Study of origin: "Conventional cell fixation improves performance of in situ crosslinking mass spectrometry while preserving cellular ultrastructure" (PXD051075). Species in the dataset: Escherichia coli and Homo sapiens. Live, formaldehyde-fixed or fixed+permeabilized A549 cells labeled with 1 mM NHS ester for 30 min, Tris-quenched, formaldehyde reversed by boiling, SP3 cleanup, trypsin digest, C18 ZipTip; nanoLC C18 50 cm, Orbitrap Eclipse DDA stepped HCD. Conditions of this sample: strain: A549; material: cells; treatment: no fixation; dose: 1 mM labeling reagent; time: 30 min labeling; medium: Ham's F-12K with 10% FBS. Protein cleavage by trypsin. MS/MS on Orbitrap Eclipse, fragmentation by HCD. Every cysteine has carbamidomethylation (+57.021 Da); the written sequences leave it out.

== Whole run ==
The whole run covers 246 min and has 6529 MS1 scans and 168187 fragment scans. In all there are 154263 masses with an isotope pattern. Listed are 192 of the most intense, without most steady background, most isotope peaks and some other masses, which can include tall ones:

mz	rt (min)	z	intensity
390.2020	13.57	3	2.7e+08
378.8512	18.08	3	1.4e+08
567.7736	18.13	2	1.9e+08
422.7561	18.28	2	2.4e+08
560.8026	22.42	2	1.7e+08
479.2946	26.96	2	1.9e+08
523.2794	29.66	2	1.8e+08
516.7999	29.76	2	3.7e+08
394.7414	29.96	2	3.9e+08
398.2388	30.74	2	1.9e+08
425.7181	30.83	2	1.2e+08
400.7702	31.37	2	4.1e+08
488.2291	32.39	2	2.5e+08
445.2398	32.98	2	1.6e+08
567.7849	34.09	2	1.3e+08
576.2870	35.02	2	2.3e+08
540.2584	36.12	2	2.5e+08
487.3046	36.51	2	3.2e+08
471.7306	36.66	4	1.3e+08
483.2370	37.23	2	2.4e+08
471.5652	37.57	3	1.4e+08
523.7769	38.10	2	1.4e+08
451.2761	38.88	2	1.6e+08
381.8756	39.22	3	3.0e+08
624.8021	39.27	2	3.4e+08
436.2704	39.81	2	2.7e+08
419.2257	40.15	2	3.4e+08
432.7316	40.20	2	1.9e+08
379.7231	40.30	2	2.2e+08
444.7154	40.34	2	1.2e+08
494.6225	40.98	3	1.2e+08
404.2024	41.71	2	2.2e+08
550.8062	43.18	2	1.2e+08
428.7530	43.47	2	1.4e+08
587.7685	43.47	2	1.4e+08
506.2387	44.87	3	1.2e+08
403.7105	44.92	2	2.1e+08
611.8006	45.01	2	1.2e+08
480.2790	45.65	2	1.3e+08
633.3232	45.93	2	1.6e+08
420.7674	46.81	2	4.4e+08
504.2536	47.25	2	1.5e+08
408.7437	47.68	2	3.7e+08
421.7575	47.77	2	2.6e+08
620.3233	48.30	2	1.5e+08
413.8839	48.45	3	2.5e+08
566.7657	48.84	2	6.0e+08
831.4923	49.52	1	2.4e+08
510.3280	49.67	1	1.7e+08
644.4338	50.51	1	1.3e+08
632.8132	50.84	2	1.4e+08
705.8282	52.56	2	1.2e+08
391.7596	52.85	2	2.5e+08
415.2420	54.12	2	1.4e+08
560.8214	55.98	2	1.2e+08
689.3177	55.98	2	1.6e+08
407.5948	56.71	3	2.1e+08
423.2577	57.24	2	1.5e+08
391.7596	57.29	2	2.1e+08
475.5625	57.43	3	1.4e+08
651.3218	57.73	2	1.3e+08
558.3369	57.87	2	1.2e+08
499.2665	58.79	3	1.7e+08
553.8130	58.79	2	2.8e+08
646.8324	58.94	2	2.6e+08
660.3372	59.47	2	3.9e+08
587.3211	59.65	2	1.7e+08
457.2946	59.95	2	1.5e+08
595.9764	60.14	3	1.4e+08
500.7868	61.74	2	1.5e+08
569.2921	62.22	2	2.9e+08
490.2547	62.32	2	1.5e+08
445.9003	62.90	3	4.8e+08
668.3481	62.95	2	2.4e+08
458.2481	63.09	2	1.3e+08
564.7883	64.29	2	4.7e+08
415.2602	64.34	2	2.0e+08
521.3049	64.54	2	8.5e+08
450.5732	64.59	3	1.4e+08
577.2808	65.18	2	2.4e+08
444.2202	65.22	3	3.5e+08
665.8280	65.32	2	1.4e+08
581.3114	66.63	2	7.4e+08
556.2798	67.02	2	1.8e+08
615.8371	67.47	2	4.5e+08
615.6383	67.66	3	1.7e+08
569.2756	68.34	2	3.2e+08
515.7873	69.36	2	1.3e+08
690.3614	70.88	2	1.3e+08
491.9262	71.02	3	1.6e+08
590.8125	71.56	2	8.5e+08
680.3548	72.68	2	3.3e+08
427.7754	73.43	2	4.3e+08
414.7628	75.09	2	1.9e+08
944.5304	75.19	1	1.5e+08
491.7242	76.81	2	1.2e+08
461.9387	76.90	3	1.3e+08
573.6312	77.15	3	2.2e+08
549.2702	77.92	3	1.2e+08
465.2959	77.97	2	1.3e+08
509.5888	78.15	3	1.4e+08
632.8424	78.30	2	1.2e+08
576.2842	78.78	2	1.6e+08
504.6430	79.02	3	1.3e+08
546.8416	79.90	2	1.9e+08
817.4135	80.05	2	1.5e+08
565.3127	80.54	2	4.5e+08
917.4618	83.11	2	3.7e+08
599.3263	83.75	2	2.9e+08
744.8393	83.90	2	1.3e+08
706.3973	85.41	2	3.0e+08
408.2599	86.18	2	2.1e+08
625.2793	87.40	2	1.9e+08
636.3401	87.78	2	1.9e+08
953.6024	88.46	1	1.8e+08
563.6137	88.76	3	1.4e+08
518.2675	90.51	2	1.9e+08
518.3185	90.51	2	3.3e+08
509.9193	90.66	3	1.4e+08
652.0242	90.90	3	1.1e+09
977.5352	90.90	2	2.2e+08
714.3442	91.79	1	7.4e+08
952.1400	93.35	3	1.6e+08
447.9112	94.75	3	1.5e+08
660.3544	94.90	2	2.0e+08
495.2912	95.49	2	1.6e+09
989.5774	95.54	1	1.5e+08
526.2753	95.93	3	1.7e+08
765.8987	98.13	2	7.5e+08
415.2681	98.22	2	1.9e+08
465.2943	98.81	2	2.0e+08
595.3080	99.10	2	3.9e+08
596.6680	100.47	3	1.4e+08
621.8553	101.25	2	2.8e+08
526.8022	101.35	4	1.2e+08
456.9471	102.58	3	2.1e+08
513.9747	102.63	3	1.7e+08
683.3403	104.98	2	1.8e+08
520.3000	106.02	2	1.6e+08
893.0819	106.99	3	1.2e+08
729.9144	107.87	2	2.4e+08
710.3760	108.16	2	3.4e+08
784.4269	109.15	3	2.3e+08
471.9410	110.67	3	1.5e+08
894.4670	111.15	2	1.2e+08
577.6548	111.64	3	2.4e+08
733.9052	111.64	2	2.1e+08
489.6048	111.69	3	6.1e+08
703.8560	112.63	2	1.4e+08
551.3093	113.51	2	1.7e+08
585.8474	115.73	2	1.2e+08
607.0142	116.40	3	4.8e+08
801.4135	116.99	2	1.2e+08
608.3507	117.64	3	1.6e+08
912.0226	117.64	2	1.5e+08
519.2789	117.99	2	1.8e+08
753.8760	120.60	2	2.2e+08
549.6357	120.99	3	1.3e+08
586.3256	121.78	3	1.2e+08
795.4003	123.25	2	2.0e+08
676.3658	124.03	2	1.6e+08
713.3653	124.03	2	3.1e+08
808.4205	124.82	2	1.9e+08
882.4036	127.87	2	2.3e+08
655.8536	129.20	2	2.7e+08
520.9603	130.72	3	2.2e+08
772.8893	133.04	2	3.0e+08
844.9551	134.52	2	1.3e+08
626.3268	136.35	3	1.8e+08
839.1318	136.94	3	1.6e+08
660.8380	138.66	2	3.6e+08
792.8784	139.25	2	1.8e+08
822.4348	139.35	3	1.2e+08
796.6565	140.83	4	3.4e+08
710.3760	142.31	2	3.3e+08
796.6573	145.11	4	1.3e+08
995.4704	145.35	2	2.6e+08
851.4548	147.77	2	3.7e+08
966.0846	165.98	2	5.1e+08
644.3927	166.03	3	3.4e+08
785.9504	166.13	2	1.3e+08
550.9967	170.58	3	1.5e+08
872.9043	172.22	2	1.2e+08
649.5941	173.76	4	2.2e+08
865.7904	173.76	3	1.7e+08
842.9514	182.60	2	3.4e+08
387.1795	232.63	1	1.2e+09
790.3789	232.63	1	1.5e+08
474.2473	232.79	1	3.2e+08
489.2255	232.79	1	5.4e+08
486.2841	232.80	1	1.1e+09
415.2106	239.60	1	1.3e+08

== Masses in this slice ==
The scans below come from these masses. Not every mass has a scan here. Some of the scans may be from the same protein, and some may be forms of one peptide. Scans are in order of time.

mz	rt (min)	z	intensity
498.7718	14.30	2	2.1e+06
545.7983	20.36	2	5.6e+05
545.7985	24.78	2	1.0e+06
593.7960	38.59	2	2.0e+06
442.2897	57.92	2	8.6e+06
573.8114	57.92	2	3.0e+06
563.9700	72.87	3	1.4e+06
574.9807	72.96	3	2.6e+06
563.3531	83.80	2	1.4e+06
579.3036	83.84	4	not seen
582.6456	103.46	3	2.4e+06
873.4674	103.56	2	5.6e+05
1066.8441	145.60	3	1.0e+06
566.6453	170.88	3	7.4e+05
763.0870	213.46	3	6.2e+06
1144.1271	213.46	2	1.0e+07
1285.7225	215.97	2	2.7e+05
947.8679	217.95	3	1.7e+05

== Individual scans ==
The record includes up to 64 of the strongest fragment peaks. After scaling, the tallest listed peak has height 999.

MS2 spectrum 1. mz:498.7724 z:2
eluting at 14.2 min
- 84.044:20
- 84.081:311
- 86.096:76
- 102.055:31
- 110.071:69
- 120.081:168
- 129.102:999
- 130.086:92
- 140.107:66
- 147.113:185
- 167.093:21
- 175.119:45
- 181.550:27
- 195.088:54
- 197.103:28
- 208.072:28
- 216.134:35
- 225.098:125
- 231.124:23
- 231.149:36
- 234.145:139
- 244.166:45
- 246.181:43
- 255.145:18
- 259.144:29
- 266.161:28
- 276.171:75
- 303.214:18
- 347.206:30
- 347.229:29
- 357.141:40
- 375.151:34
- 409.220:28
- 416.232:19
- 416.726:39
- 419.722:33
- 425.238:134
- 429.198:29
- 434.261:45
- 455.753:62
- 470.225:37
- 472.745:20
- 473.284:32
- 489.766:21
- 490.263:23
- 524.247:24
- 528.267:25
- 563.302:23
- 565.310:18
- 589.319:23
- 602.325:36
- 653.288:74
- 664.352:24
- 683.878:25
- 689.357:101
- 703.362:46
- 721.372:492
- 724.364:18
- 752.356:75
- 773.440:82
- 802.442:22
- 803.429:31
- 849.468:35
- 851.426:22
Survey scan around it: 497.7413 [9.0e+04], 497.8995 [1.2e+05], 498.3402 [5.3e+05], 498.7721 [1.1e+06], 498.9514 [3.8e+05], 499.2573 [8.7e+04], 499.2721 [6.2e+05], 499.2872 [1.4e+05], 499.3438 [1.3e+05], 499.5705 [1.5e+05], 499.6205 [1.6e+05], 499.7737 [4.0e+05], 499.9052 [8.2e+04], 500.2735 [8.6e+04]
Explained peaks:
147.113  y1
234.145  y2
347.229  y3
434.261  y4
563.302  y5
664.352  y6
721.372  y7
849.468  y8
425.238  y8 2+
276.171  b2
129.102  y1-H2O
130.086  y1-NH3
216.134  y2-H2O
703.362  y7-H2O
416.726  y8-NH3 2+
259.144  b2-NH3
416.232  b4-H2O
489.766  precursor-H2O 2+
490.263  precursor-NH3 2+
375.151  internal GTES
84.044  immonium E-H2O
84.081  immonium K-NH3
86.096  immonium L/I
102.055  immonium E
120.081  immonium F
What it could be:
* FKGTESISK (confidence 0.99)

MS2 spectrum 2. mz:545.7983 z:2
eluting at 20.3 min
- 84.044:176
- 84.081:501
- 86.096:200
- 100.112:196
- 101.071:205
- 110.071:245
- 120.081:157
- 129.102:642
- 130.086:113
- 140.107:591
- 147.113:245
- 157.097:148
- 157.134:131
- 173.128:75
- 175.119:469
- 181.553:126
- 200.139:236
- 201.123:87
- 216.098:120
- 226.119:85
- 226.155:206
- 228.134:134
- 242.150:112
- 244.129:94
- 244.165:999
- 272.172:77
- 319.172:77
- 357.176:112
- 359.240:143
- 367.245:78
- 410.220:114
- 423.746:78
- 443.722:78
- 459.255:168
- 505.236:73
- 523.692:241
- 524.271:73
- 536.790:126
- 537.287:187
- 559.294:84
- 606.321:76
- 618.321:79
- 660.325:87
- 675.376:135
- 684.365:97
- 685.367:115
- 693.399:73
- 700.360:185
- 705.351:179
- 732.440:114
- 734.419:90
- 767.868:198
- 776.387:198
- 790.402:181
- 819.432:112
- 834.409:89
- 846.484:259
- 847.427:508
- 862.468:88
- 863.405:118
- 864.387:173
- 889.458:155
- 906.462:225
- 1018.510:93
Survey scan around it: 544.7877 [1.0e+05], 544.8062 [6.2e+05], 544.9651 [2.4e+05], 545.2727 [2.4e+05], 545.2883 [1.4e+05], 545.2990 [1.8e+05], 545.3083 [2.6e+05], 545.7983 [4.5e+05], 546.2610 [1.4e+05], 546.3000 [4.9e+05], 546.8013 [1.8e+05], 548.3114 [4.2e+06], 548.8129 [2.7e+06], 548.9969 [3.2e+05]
Explained peaks:
147.113  y1
244.165  y2
606.321  y5
734.419  y6
906.462  y8
242.150  b2
357.176  b3
700.360  b6
847.427  b7
129.102  y1-H2O
130.086  y1-NH3
226.155  y2-H2O
157.134  a1
819.432  a7
536.790  precursor-H2O 2+
537.287  precursor-NH3 2+
84.081  immonium K-NH3
120.081  immonium F
What it could be:
* K(+56.03)GDKTNFPK (confidence 0.90)

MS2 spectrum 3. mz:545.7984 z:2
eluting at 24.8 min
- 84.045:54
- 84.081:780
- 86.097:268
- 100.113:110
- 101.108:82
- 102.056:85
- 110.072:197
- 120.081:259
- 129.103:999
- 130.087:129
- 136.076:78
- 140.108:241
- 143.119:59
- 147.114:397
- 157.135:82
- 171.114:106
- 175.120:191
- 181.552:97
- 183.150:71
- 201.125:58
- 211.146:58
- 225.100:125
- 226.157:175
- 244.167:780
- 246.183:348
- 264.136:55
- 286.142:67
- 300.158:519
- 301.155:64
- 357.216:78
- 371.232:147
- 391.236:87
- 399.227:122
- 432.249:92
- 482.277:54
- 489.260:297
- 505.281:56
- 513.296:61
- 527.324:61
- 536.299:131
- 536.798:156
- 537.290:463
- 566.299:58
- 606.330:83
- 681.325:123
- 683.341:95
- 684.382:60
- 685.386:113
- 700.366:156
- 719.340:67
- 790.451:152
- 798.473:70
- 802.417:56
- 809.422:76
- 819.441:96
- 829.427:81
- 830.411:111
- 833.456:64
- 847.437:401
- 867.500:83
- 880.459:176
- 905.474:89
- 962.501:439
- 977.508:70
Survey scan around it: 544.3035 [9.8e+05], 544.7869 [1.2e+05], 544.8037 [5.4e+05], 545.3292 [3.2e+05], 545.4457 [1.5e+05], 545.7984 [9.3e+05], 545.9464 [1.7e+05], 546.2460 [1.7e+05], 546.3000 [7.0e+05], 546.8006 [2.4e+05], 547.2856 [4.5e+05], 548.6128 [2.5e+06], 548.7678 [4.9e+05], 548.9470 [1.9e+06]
The same precursor as scan 2, but 4 min later. A modification may sit on another residue here, which would move the fragments between the two sites. The peaks in common include that scan's b6, b7, y1, y2 and y5.
Explained peaks:
147.114  y1
244.167  y2
391.236  y3
505.281  y4
606.330  y5
790.451  y6
905.474  y7
962.501  y8
301.155  b3
700.366  b6
847.437  b7
129.103  y1-H2O
130.087  y1-NH3
226.157  y2-H2O
683.341  b6-NH3
829.427  b7-H2O
830.411  b7-NH3
101.108  a1
819.441  a7
536.798  precursor-H2O 2+
537.290  precursor-NH3 2+
84.081  immonium K-NH3
120.081  immonium F
What it could be:
* KGDK(+56.03)TNFPK (confidence 0.90)

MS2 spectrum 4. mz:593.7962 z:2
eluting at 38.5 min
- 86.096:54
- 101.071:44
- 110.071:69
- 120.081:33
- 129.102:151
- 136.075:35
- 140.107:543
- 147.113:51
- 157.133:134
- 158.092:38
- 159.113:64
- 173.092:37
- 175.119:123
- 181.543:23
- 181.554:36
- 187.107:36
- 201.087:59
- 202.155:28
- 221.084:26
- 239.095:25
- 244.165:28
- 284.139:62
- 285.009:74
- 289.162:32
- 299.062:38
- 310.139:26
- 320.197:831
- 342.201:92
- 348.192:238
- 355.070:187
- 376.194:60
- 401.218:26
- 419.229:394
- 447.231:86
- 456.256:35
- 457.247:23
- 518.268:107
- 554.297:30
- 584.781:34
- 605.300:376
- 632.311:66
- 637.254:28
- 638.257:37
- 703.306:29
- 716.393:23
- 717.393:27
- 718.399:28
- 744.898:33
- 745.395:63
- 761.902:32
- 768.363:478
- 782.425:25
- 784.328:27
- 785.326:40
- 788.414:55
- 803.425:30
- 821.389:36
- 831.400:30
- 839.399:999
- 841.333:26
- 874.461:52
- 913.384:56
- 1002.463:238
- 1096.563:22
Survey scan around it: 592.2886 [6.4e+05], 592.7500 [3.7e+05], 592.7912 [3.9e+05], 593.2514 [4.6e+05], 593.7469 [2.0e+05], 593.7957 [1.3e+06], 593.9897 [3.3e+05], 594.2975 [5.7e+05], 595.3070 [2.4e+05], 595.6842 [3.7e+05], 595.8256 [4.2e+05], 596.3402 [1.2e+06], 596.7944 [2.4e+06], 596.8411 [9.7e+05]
Explained peaks:
175.119  y1
289.162  y3
376.194  y4
447.231  y5
518.268  y6
605.300  y7
768.363  y8
839.399  y9
1002.463  y10
348.192  b2
419.229  b3
158.092  y1-NH3
821.389  y9-H2O
401.218  b3-H2O
157.133  a1
320.197  a2
136.075  immonium Y
What it could be:
* K(+56.03)YAYSAASGGR (confidence 0.90)

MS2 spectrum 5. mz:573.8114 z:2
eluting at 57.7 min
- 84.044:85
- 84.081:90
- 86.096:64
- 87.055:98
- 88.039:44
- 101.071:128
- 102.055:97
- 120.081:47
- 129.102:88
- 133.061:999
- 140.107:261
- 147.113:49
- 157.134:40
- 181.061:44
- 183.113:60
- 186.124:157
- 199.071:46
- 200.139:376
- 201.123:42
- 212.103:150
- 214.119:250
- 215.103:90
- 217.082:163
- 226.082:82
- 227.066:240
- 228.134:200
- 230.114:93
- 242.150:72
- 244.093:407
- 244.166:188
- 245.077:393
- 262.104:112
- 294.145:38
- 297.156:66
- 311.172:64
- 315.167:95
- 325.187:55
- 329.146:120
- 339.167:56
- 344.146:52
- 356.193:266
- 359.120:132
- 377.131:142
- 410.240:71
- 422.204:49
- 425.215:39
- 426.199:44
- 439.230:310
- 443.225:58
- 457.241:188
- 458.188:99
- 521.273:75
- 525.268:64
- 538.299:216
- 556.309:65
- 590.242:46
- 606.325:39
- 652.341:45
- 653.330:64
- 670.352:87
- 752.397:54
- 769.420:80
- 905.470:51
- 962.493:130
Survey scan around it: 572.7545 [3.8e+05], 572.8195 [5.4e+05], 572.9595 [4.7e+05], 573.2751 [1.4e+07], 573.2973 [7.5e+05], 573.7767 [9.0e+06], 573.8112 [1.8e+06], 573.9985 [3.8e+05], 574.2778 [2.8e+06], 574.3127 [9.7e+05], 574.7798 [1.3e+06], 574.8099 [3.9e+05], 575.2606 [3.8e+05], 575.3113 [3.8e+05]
Explained peaks:
147.113  y1
244.166  y2
606.325  y5
905.470  y7
962.493  y8
242.150  b2
129.102  y1-H2O
339.167  b3-H2O
443.225  b7-H2O 2+
157.134  a1
84.081  immonium K-NH3
87.055  immonium N
88.039  immonium D
120.081  immonium F
What it could be:
* K(+56.03)GDK(+56.03)TNFPK (confidence 0.40)
* something unlisted (confidence 0.60)

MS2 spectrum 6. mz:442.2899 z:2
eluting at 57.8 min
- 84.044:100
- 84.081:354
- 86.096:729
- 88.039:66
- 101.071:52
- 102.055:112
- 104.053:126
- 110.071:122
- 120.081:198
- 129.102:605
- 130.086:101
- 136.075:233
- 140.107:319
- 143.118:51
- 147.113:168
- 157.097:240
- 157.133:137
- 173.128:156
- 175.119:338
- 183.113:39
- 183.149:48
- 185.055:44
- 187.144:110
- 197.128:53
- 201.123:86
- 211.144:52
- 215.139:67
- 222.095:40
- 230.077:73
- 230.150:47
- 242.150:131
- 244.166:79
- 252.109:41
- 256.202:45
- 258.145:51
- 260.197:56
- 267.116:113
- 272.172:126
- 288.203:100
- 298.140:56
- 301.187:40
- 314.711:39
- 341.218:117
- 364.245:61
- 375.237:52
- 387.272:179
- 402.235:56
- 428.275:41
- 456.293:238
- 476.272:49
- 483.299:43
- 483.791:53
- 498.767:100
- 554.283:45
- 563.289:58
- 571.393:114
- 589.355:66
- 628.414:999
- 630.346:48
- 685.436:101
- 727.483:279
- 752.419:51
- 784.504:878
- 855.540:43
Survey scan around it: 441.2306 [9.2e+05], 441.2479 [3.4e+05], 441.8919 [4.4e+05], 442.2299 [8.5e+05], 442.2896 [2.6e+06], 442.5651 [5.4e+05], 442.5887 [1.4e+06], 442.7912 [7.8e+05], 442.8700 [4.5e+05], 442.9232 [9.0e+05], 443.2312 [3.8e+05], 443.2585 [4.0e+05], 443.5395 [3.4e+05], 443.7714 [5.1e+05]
Explained peaks:
175.119  y1
288.203  y2
387.272  y3
571.393  y4
628.414  y5
314.711  y5 2+
727.483  y6
364.245  y6 2+
784.504  y7
157.097  b2
129.102  a2
242.150  internal GK(+56.03)
341.218  internal VGK(+56.03)
86.096  immonium L/I
What it could be:
* VGVGK(+56.03)VIR (confidence 0.90)

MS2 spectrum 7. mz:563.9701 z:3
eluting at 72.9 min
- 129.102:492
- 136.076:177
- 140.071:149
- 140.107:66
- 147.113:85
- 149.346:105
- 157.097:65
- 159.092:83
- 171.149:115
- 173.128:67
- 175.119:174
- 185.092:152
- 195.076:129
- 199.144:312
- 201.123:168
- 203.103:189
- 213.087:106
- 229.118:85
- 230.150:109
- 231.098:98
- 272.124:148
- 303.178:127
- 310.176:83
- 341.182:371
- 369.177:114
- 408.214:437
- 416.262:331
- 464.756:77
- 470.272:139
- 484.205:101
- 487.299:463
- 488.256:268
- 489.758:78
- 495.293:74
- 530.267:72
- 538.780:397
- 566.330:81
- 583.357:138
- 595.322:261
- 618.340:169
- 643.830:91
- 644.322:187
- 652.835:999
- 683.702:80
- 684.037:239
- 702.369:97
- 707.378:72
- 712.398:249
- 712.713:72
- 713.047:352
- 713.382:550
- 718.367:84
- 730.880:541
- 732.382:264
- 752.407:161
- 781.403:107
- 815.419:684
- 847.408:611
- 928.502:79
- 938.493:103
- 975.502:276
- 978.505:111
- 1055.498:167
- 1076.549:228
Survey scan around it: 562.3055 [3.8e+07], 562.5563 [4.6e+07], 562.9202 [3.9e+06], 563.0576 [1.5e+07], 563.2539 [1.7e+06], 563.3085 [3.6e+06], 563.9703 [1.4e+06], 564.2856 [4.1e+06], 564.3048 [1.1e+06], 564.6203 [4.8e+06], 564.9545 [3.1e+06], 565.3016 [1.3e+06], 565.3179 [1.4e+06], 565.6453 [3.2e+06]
Explained peaks:
147.113  y1
495.293  y4
566.330  y5
752.407  y6
978.505  y8
489.758  y8 2+
488.256  y12 3+
470.272  b4
583.357  b5
712.398  b6
938.493  b8
129.102  y1-H2O
136.076  immonium Y
159.092  immonium W
What it could be:
* ARLEIEPEWAYGKK (confidence 0.90)
Further peaks fit a co-eluting peptide: ETGVDLTKDNMALQR, 3+, precursor 564.29. Ions: y1 175.119, b2 231.098, y2 303.178, y3 416.262, y4 487.299, y5 618.340, y6 732.382, y7 847.408, y8 975.502, y9 1076.549

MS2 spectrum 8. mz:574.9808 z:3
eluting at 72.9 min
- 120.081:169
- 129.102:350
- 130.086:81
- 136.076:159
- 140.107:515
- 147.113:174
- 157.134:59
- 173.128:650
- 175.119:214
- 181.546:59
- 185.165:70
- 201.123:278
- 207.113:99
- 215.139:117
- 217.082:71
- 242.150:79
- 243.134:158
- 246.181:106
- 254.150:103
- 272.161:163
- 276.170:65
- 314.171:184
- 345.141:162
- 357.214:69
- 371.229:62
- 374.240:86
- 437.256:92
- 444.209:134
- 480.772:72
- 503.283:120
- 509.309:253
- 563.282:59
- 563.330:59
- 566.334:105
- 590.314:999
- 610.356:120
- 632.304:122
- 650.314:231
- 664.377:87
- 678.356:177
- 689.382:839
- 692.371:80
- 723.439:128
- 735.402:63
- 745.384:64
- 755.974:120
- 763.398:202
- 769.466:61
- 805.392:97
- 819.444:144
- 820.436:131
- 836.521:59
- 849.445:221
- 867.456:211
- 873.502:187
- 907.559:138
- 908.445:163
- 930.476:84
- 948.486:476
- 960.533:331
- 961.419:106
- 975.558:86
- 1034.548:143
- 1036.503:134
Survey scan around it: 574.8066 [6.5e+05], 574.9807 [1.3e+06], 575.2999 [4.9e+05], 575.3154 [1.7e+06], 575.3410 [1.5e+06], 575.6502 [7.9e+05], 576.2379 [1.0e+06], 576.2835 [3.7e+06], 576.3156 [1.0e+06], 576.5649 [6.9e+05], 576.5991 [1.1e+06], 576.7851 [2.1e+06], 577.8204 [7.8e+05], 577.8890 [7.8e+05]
Against scan 1, this peptide measures about 726.39 Da heavier. Recurring here: scan 1's b2 and y1. Shifted by that mass: scan 1's y2 to 960.533 (y8 here).
Explained peaks:
147.113  y1
246.181  y2
374.240  y3
503.283  y4
590.314  y5
689.382  y6
873.502  y7
437.256  y7 2+
960.533  y8
480.772  y8 2+
276.170  b2
563.282  b5
650.314  b6
763.398  b7
1034.548  b9
129.102  y1-H2O
130.086  y1-NH3
357.214  y3-NH3
632.304  b6-H2O
745.384  b7-H2O
735.402  a7
345.141  internal SEQ
371.229  internal SK(+56.03)V
444.209  internal VSEQ
120.081  immonium F
What it could be:
* FKGTESISK(+56.03)VSEQVK (confidence 0.90)

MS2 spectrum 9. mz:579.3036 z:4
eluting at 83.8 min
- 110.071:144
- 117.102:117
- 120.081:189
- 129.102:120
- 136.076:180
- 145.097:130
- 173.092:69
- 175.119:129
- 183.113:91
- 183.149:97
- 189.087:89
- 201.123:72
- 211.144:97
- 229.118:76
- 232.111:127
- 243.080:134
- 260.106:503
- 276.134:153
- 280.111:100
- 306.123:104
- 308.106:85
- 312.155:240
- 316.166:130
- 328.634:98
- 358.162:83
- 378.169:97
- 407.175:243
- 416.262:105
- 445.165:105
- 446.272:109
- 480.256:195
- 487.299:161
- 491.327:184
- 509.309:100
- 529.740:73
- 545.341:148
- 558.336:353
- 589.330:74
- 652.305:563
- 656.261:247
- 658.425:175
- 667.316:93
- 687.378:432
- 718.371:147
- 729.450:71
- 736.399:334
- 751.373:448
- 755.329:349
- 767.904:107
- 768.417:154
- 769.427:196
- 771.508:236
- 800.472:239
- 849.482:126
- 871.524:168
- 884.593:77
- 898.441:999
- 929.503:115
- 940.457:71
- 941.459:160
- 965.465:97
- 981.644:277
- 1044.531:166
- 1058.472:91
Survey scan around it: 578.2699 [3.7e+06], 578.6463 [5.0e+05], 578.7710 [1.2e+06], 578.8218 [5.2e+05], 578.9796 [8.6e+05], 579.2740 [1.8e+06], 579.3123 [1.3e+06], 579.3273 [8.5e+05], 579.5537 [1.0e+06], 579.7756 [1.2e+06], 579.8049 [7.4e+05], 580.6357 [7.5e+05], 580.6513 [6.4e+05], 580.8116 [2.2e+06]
Explained peaks:
175.119  y1
589.330  y4
736.399  y5
849.482  y6
718.371  y11 2+
767.904  y12 2+
173.092  b2
667.316  b6
145.097  a2
110.071  immonium H
120.081  immonium F
136.076  immonium Y
What it could be:
* TANKDHLVTAYNHLFETK(+56.03)R (confidence 0.35)
* something unlisted (confidence 0.65)

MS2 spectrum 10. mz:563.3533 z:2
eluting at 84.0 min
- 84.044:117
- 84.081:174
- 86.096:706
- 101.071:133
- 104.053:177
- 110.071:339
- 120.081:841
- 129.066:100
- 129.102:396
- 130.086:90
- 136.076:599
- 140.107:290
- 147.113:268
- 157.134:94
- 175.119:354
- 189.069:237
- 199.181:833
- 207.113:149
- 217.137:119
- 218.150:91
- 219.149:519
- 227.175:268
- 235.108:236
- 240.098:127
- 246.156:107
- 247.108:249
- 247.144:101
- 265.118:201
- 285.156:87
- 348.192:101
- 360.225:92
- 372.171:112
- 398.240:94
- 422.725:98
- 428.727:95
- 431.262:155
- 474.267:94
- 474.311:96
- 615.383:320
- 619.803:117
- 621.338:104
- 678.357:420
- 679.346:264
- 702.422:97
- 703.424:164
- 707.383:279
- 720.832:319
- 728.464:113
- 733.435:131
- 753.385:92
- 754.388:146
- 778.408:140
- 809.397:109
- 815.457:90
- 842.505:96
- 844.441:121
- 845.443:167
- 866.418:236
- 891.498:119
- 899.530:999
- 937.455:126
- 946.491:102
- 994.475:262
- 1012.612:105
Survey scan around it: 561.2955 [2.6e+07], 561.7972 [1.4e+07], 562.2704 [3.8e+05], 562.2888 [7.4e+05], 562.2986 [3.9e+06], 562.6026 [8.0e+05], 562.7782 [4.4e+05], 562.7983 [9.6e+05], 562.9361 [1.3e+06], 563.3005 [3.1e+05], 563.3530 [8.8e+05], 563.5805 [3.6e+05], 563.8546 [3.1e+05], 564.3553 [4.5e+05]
Explained peaks:
147.113  y1
218.150  y2
431.262  y4
615.383  y5
728.464  y6
842.505  y7
899.530  y8
1012.612  y9
227.175  b2
398.240  b4
129.102  y1-H2O
130.086  y1-NH3
199.181  a2
285.156  internal LGN
84.081  immonium K-NH3
86.096  immonium L/I
What it could be:
* LLGNIK(+56.03)NVAK (confidence 0.90)

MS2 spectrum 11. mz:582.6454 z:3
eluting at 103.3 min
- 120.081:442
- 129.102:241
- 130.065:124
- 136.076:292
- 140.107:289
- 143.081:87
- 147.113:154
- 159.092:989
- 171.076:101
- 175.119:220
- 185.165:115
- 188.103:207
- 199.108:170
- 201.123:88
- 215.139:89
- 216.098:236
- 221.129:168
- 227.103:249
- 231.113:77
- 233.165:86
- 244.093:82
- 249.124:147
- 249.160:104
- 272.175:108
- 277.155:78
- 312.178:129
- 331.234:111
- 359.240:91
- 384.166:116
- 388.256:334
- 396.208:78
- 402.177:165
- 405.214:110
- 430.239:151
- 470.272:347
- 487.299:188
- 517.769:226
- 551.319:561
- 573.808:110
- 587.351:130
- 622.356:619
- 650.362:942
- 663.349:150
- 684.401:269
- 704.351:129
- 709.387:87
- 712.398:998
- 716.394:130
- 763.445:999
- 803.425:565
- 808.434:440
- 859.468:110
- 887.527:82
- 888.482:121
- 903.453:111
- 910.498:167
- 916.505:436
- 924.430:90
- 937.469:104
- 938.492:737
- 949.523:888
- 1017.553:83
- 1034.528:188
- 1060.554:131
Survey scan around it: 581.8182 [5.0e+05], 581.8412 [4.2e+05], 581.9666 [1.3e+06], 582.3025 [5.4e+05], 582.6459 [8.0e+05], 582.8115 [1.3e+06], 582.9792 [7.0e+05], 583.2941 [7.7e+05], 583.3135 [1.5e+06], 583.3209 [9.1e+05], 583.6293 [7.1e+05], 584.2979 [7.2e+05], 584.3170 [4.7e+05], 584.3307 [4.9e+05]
Compared with scan 7, the neutral mass is about 56.03 Da heavier. Shared peaks include that scan's b4, b6, b8 and y1. Moved by the same mass, divided by the ion's charge: scan 7's y4 to 551.319, y5 to 622.356, y6 to 808.434, y8 to 1034.528, y8 2+ to 517.769.
Explained peaks:
147.113  y1
331.234  y2
388.256  y3
551.319  y4
622.356  y5
808.434  y6
937.469  y7
1034.528  y8
517.769  y8 2+
470.272  b4
712.398  b6
938.492  b8
129.102  y1-H2O
396.208  y6-NH3 2+
684.401  a6
910.498  a8
405.214  internal YGK(+56.03)
136.076  immonium Y
159.092  immonium W
What it could be:
* ARLEIEPEWAYGK(+56.03)K (confidence 0.90)

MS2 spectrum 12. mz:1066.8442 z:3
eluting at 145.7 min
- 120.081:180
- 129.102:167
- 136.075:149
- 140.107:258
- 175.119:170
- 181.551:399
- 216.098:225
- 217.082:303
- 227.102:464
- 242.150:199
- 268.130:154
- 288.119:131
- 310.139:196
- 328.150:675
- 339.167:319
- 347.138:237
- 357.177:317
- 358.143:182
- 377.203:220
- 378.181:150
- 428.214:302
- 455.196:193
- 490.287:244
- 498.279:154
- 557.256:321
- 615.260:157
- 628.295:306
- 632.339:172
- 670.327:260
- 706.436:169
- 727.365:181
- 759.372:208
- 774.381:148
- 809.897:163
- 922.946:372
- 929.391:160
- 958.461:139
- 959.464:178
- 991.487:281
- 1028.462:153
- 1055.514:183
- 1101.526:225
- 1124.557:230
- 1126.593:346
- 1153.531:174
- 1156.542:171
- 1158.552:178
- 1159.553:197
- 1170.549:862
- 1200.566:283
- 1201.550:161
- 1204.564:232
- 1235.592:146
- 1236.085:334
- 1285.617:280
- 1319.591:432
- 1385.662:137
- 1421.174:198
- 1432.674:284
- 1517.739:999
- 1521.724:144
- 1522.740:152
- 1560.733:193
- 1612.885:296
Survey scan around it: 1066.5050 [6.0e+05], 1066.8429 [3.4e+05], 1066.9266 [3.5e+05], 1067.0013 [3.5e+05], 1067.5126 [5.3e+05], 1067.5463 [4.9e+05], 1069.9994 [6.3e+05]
Explained peaks:
1124.557  y10
1421.174  y25 2+
242.150  b2
357.177  b3
1201.550  b9
129.102  y1-H2O
339.167  b3-H2O
120.081  immonium F
136.075  immonium Y
What it could be:
* K(+56.03)GDVVHCWYTGTLQDGTVFDTNIQTSAK picked at isotope +1 (confidence 0.40)
* something unlisted (confidence 0.60)

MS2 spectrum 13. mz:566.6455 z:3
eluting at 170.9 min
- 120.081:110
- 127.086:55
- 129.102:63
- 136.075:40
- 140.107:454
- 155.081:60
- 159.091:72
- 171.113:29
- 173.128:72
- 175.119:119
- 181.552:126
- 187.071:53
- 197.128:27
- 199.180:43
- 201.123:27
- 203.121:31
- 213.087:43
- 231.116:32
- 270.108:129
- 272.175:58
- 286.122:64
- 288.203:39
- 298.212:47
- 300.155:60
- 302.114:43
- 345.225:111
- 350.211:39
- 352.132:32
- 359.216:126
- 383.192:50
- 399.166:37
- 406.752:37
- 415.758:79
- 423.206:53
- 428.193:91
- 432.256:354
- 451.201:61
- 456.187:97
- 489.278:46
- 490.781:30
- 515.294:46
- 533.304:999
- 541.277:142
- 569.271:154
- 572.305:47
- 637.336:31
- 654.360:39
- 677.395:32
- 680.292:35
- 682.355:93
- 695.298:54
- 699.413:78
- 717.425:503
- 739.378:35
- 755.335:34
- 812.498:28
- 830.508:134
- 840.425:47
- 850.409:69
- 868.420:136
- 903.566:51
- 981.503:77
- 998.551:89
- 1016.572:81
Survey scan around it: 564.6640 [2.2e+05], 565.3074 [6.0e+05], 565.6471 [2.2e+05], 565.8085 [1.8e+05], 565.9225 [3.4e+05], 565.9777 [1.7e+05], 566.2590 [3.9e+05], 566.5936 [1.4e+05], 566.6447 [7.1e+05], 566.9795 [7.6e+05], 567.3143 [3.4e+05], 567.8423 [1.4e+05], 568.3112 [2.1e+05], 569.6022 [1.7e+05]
Explained peaks:
175.119  y1
288.203  y2
345.225  y3
432.256  y4
533.304  y5
717.425  y6
359.216  y6 2+
830.508  y7
415.758  y7 2+
1016.572  y9
155.081  b2
270.108  b3
456.187  b4
569.271  b5
682.355  b6
739.378  b7
868.420  b8
981.503  b9
515.294  y5-H2O
699.413  y6-H2O
350.211  y6-H2O 2+
812.498  y7-H2O
406.752  y7-H2O 2+
850.409  b8-H2O
127.086  a2
428.193  a4
541.277  a5
654.360  a6
840.425  a8
171.113  internal LG
187.071  internal GE
213.087  internal PD
298.212  internal IK(+56.03)
300.155  internal LGE
302.114  internal DW
399.166  internal PDW
159.091  immonium W
What it could be:
* GPDWILGEIK(+56.03)TSGLR (confidence 0.90)

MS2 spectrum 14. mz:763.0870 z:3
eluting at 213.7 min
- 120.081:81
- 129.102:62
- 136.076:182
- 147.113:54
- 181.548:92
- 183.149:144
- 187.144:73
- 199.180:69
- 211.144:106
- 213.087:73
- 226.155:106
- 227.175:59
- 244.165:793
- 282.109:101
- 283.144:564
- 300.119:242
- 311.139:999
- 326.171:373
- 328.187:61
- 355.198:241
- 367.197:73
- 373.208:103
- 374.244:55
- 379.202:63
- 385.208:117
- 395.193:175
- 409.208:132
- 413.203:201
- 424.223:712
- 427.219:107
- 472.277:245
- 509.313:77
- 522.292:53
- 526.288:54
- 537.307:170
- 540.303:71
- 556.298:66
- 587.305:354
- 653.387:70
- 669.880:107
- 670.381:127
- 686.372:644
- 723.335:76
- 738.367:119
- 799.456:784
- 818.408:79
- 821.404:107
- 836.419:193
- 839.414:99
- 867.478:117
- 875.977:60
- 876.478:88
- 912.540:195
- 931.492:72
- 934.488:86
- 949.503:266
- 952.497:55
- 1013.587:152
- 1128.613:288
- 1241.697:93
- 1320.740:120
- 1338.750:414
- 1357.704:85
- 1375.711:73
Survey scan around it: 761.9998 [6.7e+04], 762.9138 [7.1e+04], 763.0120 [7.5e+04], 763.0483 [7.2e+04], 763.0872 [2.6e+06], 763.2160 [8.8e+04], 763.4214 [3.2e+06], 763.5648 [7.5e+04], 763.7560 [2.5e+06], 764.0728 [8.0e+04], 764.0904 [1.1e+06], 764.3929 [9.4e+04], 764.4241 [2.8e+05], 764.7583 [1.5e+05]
Explained peaks:
147.113  y1
244.165  y2
373.208  y3
472.277  y4
587.305  y5
686.372  y6
799.456  y7
912.540  y8
1013.587  y9
1128.613  y10
1241.697  y11
1338.750  y12
669.880  y12 2+
875.977  y16 2+
311.139  b2
424.223  b3
537.307  b4
836.419  b7
949.503  b8
1375.711  b12
129.102  y1-H2O
226.155  y2-H2O
355.198  y3-H2O
556.298  y10-NH3 2+
1320.740  y12-H2O
818.408  b7-H2O
931.492  b8-H2O
1357.704  b12-H2O
283.144  a2
509.313  a4
183.149  internal LP-CO
199.180  internal IL-CO
211.144  internal LP
213.087  internal PD
227.175  internal IL
282.109  internal PDS-H2O
300.119  internal PDS
326.171  internal LPD
328.187  internal LVD
374.244  internal FIL
413.203  internal LPDS
427.219  internal PLDT
540.303  internal PLDTL
653.387  internal PLDTLL
120.081  immonium F
136.076  immonium Y
670.381  y12 2+ M+1
876.478  y16 2+ M+1
What it could be:
* YFILPDSLPLDTLLVDVEPK (confidence 0.99)

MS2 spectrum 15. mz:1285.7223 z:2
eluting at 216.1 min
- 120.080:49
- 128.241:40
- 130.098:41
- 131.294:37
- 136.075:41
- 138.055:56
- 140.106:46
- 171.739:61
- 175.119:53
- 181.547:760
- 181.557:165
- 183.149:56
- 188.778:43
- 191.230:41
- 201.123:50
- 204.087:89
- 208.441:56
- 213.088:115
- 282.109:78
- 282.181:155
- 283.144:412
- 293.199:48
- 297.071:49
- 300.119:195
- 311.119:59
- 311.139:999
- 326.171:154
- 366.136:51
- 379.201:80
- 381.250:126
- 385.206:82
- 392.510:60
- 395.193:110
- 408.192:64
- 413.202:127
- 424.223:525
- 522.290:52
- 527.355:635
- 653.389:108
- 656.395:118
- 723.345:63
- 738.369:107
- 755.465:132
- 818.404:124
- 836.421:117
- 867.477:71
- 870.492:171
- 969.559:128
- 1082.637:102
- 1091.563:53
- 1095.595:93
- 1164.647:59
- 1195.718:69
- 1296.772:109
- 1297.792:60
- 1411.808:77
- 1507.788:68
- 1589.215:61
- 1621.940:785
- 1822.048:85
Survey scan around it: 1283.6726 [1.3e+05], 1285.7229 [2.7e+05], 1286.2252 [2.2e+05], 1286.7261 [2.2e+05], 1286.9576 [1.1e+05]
Compared with scan 14, the neutral mass is about 283.19 Da heavier. Shared peaks include scan 14's b2, b3 and b7. Shifted by that mass: that scan's y2 to 527.355 (y4 here), y3 to 656.395 (y5 here), y4 to 755.465 (y6 here), y5 to 870.492 (y7 here), y6 to 969.559 (y8 here).
Explained peaks:
527.355  y4
656.395  y5
755.465  y6
870.492  y7
969.559  y8
1082.637  y9
1195.718  y10
1296.772  y11
1411.808  y12
1621.940  y14
1822.048  y16
311.139  b2
424.223  b3
836.421  b7
818.404  b7-H2O
283.144  a2
201.123  internal SL
213.088  internal PD
282.109  internal PDS-H2O
282.181  internal PK(+56.03)
300.119  internal PDS
326.171  internal LPD
381.250  internal PK(+56.03)V
413.202  internal LPDS
653.389  internal PLDTLL
120.080  immonium F
136.075  immonium Y
What it could be:
* YFILPDSLPLDTLLVDVEPK(+56.03)VK (confidence 0.80)
* YFILPDSLPLDTLLVDVEPKVK(+56.03) (confidence 0.05)
These differ only in where the modification sits.

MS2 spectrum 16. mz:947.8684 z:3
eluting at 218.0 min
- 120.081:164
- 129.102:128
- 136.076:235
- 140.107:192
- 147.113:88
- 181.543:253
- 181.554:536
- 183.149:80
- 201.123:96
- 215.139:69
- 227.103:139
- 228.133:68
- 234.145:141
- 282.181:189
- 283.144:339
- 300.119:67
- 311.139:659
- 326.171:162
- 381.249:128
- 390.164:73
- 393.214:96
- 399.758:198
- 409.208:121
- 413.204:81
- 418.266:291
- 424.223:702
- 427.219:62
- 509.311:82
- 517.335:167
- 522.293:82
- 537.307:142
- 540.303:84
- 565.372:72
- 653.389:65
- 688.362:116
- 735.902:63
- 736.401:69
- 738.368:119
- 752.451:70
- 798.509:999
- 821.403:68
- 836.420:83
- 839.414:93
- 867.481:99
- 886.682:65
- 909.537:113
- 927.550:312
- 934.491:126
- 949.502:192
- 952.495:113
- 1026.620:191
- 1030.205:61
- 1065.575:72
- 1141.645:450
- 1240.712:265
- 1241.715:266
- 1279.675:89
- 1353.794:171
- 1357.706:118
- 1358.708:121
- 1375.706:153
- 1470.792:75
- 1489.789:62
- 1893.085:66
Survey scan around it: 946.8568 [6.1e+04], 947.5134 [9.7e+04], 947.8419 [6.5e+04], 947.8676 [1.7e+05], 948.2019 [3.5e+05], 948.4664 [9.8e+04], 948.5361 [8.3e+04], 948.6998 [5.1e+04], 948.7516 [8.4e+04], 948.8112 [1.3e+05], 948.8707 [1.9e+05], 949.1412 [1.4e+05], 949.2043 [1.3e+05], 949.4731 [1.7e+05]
Relative to scan 14, this peptide measures about 554.34 Da heavier. The peaks in common include that scan's b2, b3, b4, b7, b8, b12 and y1. Moved by the same mass: that scan's y2 to 798.509 (y6 here), y3 to 927.550 (y7 here), y4 to 1026.620 (y8 here), y5 to 1141.645 (y9 here), y6 to 1240.712 (y10 here).
Explained peaks:
147.113  y1
234.145  y2
418.266  y3
517.335  y4
798.509  y6
399.758  y6 2+
927.550  y7
1026.620  y8
1141.645  y9
1240.712  y10
1353.794  y11
1893.085  y16
311.139  b2
424.223  b3
537.307  b4
836.420  b7
949.502  b8
1375.706  b12
129.102  y1-H2O
201.123  y3-NH3 2+
909.537  y7-H2O
1357.706  b12-H2O
1470.792  b13-H2O
283.144  a2
509.311  a4
215.139  internal TL
227.103  internal EP
282.181  internal PK(+56.03)
300.119  internal PDS
326.171  internal LPD
381.249  internal PK(+56.03)V
413.204  internal LPDS
427.219  internal PLDT
540.303  internal PLDTL
565.372  internal PK(+56.03)VK(+56.03)
653.389  internal PLDTLL
120.081  immonium F
136.076  immonium Y
1241.715  y10 M+1
1358.708  b12-H2O M+1
What it could be:
* YFILPDSLPLDTLLVDVEPK(+56.03)VK(+56.03)SK (confidence 0.90)

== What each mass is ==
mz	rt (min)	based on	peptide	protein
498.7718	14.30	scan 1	FKGTESISK	FKBP3
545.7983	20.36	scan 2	K(+56.03)GDKTNFPK	FKBP3
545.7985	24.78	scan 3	KGDK(+56.03)TNFPK	FKBP3
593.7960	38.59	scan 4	K(+56.03)YAYSAASGGR	ITGA2
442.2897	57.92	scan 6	VGVGK(+56.03)VIR	FKBP3
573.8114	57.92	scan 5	K(+56.03)GDK(+56.03)TNFPK (only a guess)	FKBP3, if the peptide is right
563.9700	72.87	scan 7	ARLEIEPEWAYGKK	FKBP3
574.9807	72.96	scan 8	FKGTESISK(+56.03)VSEQVK	FKBP3
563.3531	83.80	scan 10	LLGNIK(+56.03)NVAK	FKBP3
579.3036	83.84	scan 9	TANKDHLVTAYNHLFETK(+56.03)R (only a guess)	FKBP3, if the peptide is right
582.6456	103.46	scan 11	ARLEIEPEWAYGK(+56.03)K	FKBP3
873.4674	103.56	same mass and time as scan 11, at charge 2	ARLEIEPEWAYGK(+56.03)K	FKBP3
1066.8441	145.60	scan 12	K(+56.03)GDVVHCWYTGTLQDGTVFDTNIQTSAK picked at isotope +1 (only a guess)	FKBP3, if the peptide is right
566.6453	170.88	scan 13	GPDWILGEIK(+56.03)TSGLR	NDUFV1
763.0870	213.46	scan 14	YFILPDSLPLDTLLVDVEPK	SNRPD1
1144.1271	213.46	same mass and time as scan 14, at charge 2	YFILPDSLPLDTLLVDVEPK	SNRPD1
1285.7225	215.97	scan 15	YFILPDSLPLDTLLVDVEPK(+56.03)VK (site uncertain)	SNRPD1
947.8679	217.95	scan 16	YFILPDSLPLDTLLVDVEPK(+56.03)VK(+56.03)SK	SNRPD1

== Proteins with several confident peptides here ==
- Scans 1, 2, 3, 6, 7, 8, 10 and 11: 6 peptides of Peptidyl-prolyl cis-trans isomerase FKBP3 (FKBP3, Q00688). These scans cover residues 43-52, 72-86, 118-126, 166-173 and 188-201 of its 224 residues. Scans 5, 9 and 12 may belong here too.
- Scans 14, 15 and 16: 3 peptides of Small nuclear ribonucleoprotein Sm D1 (SNRPD1, P62314). These scans cover residues 67-90 of its 119 residues.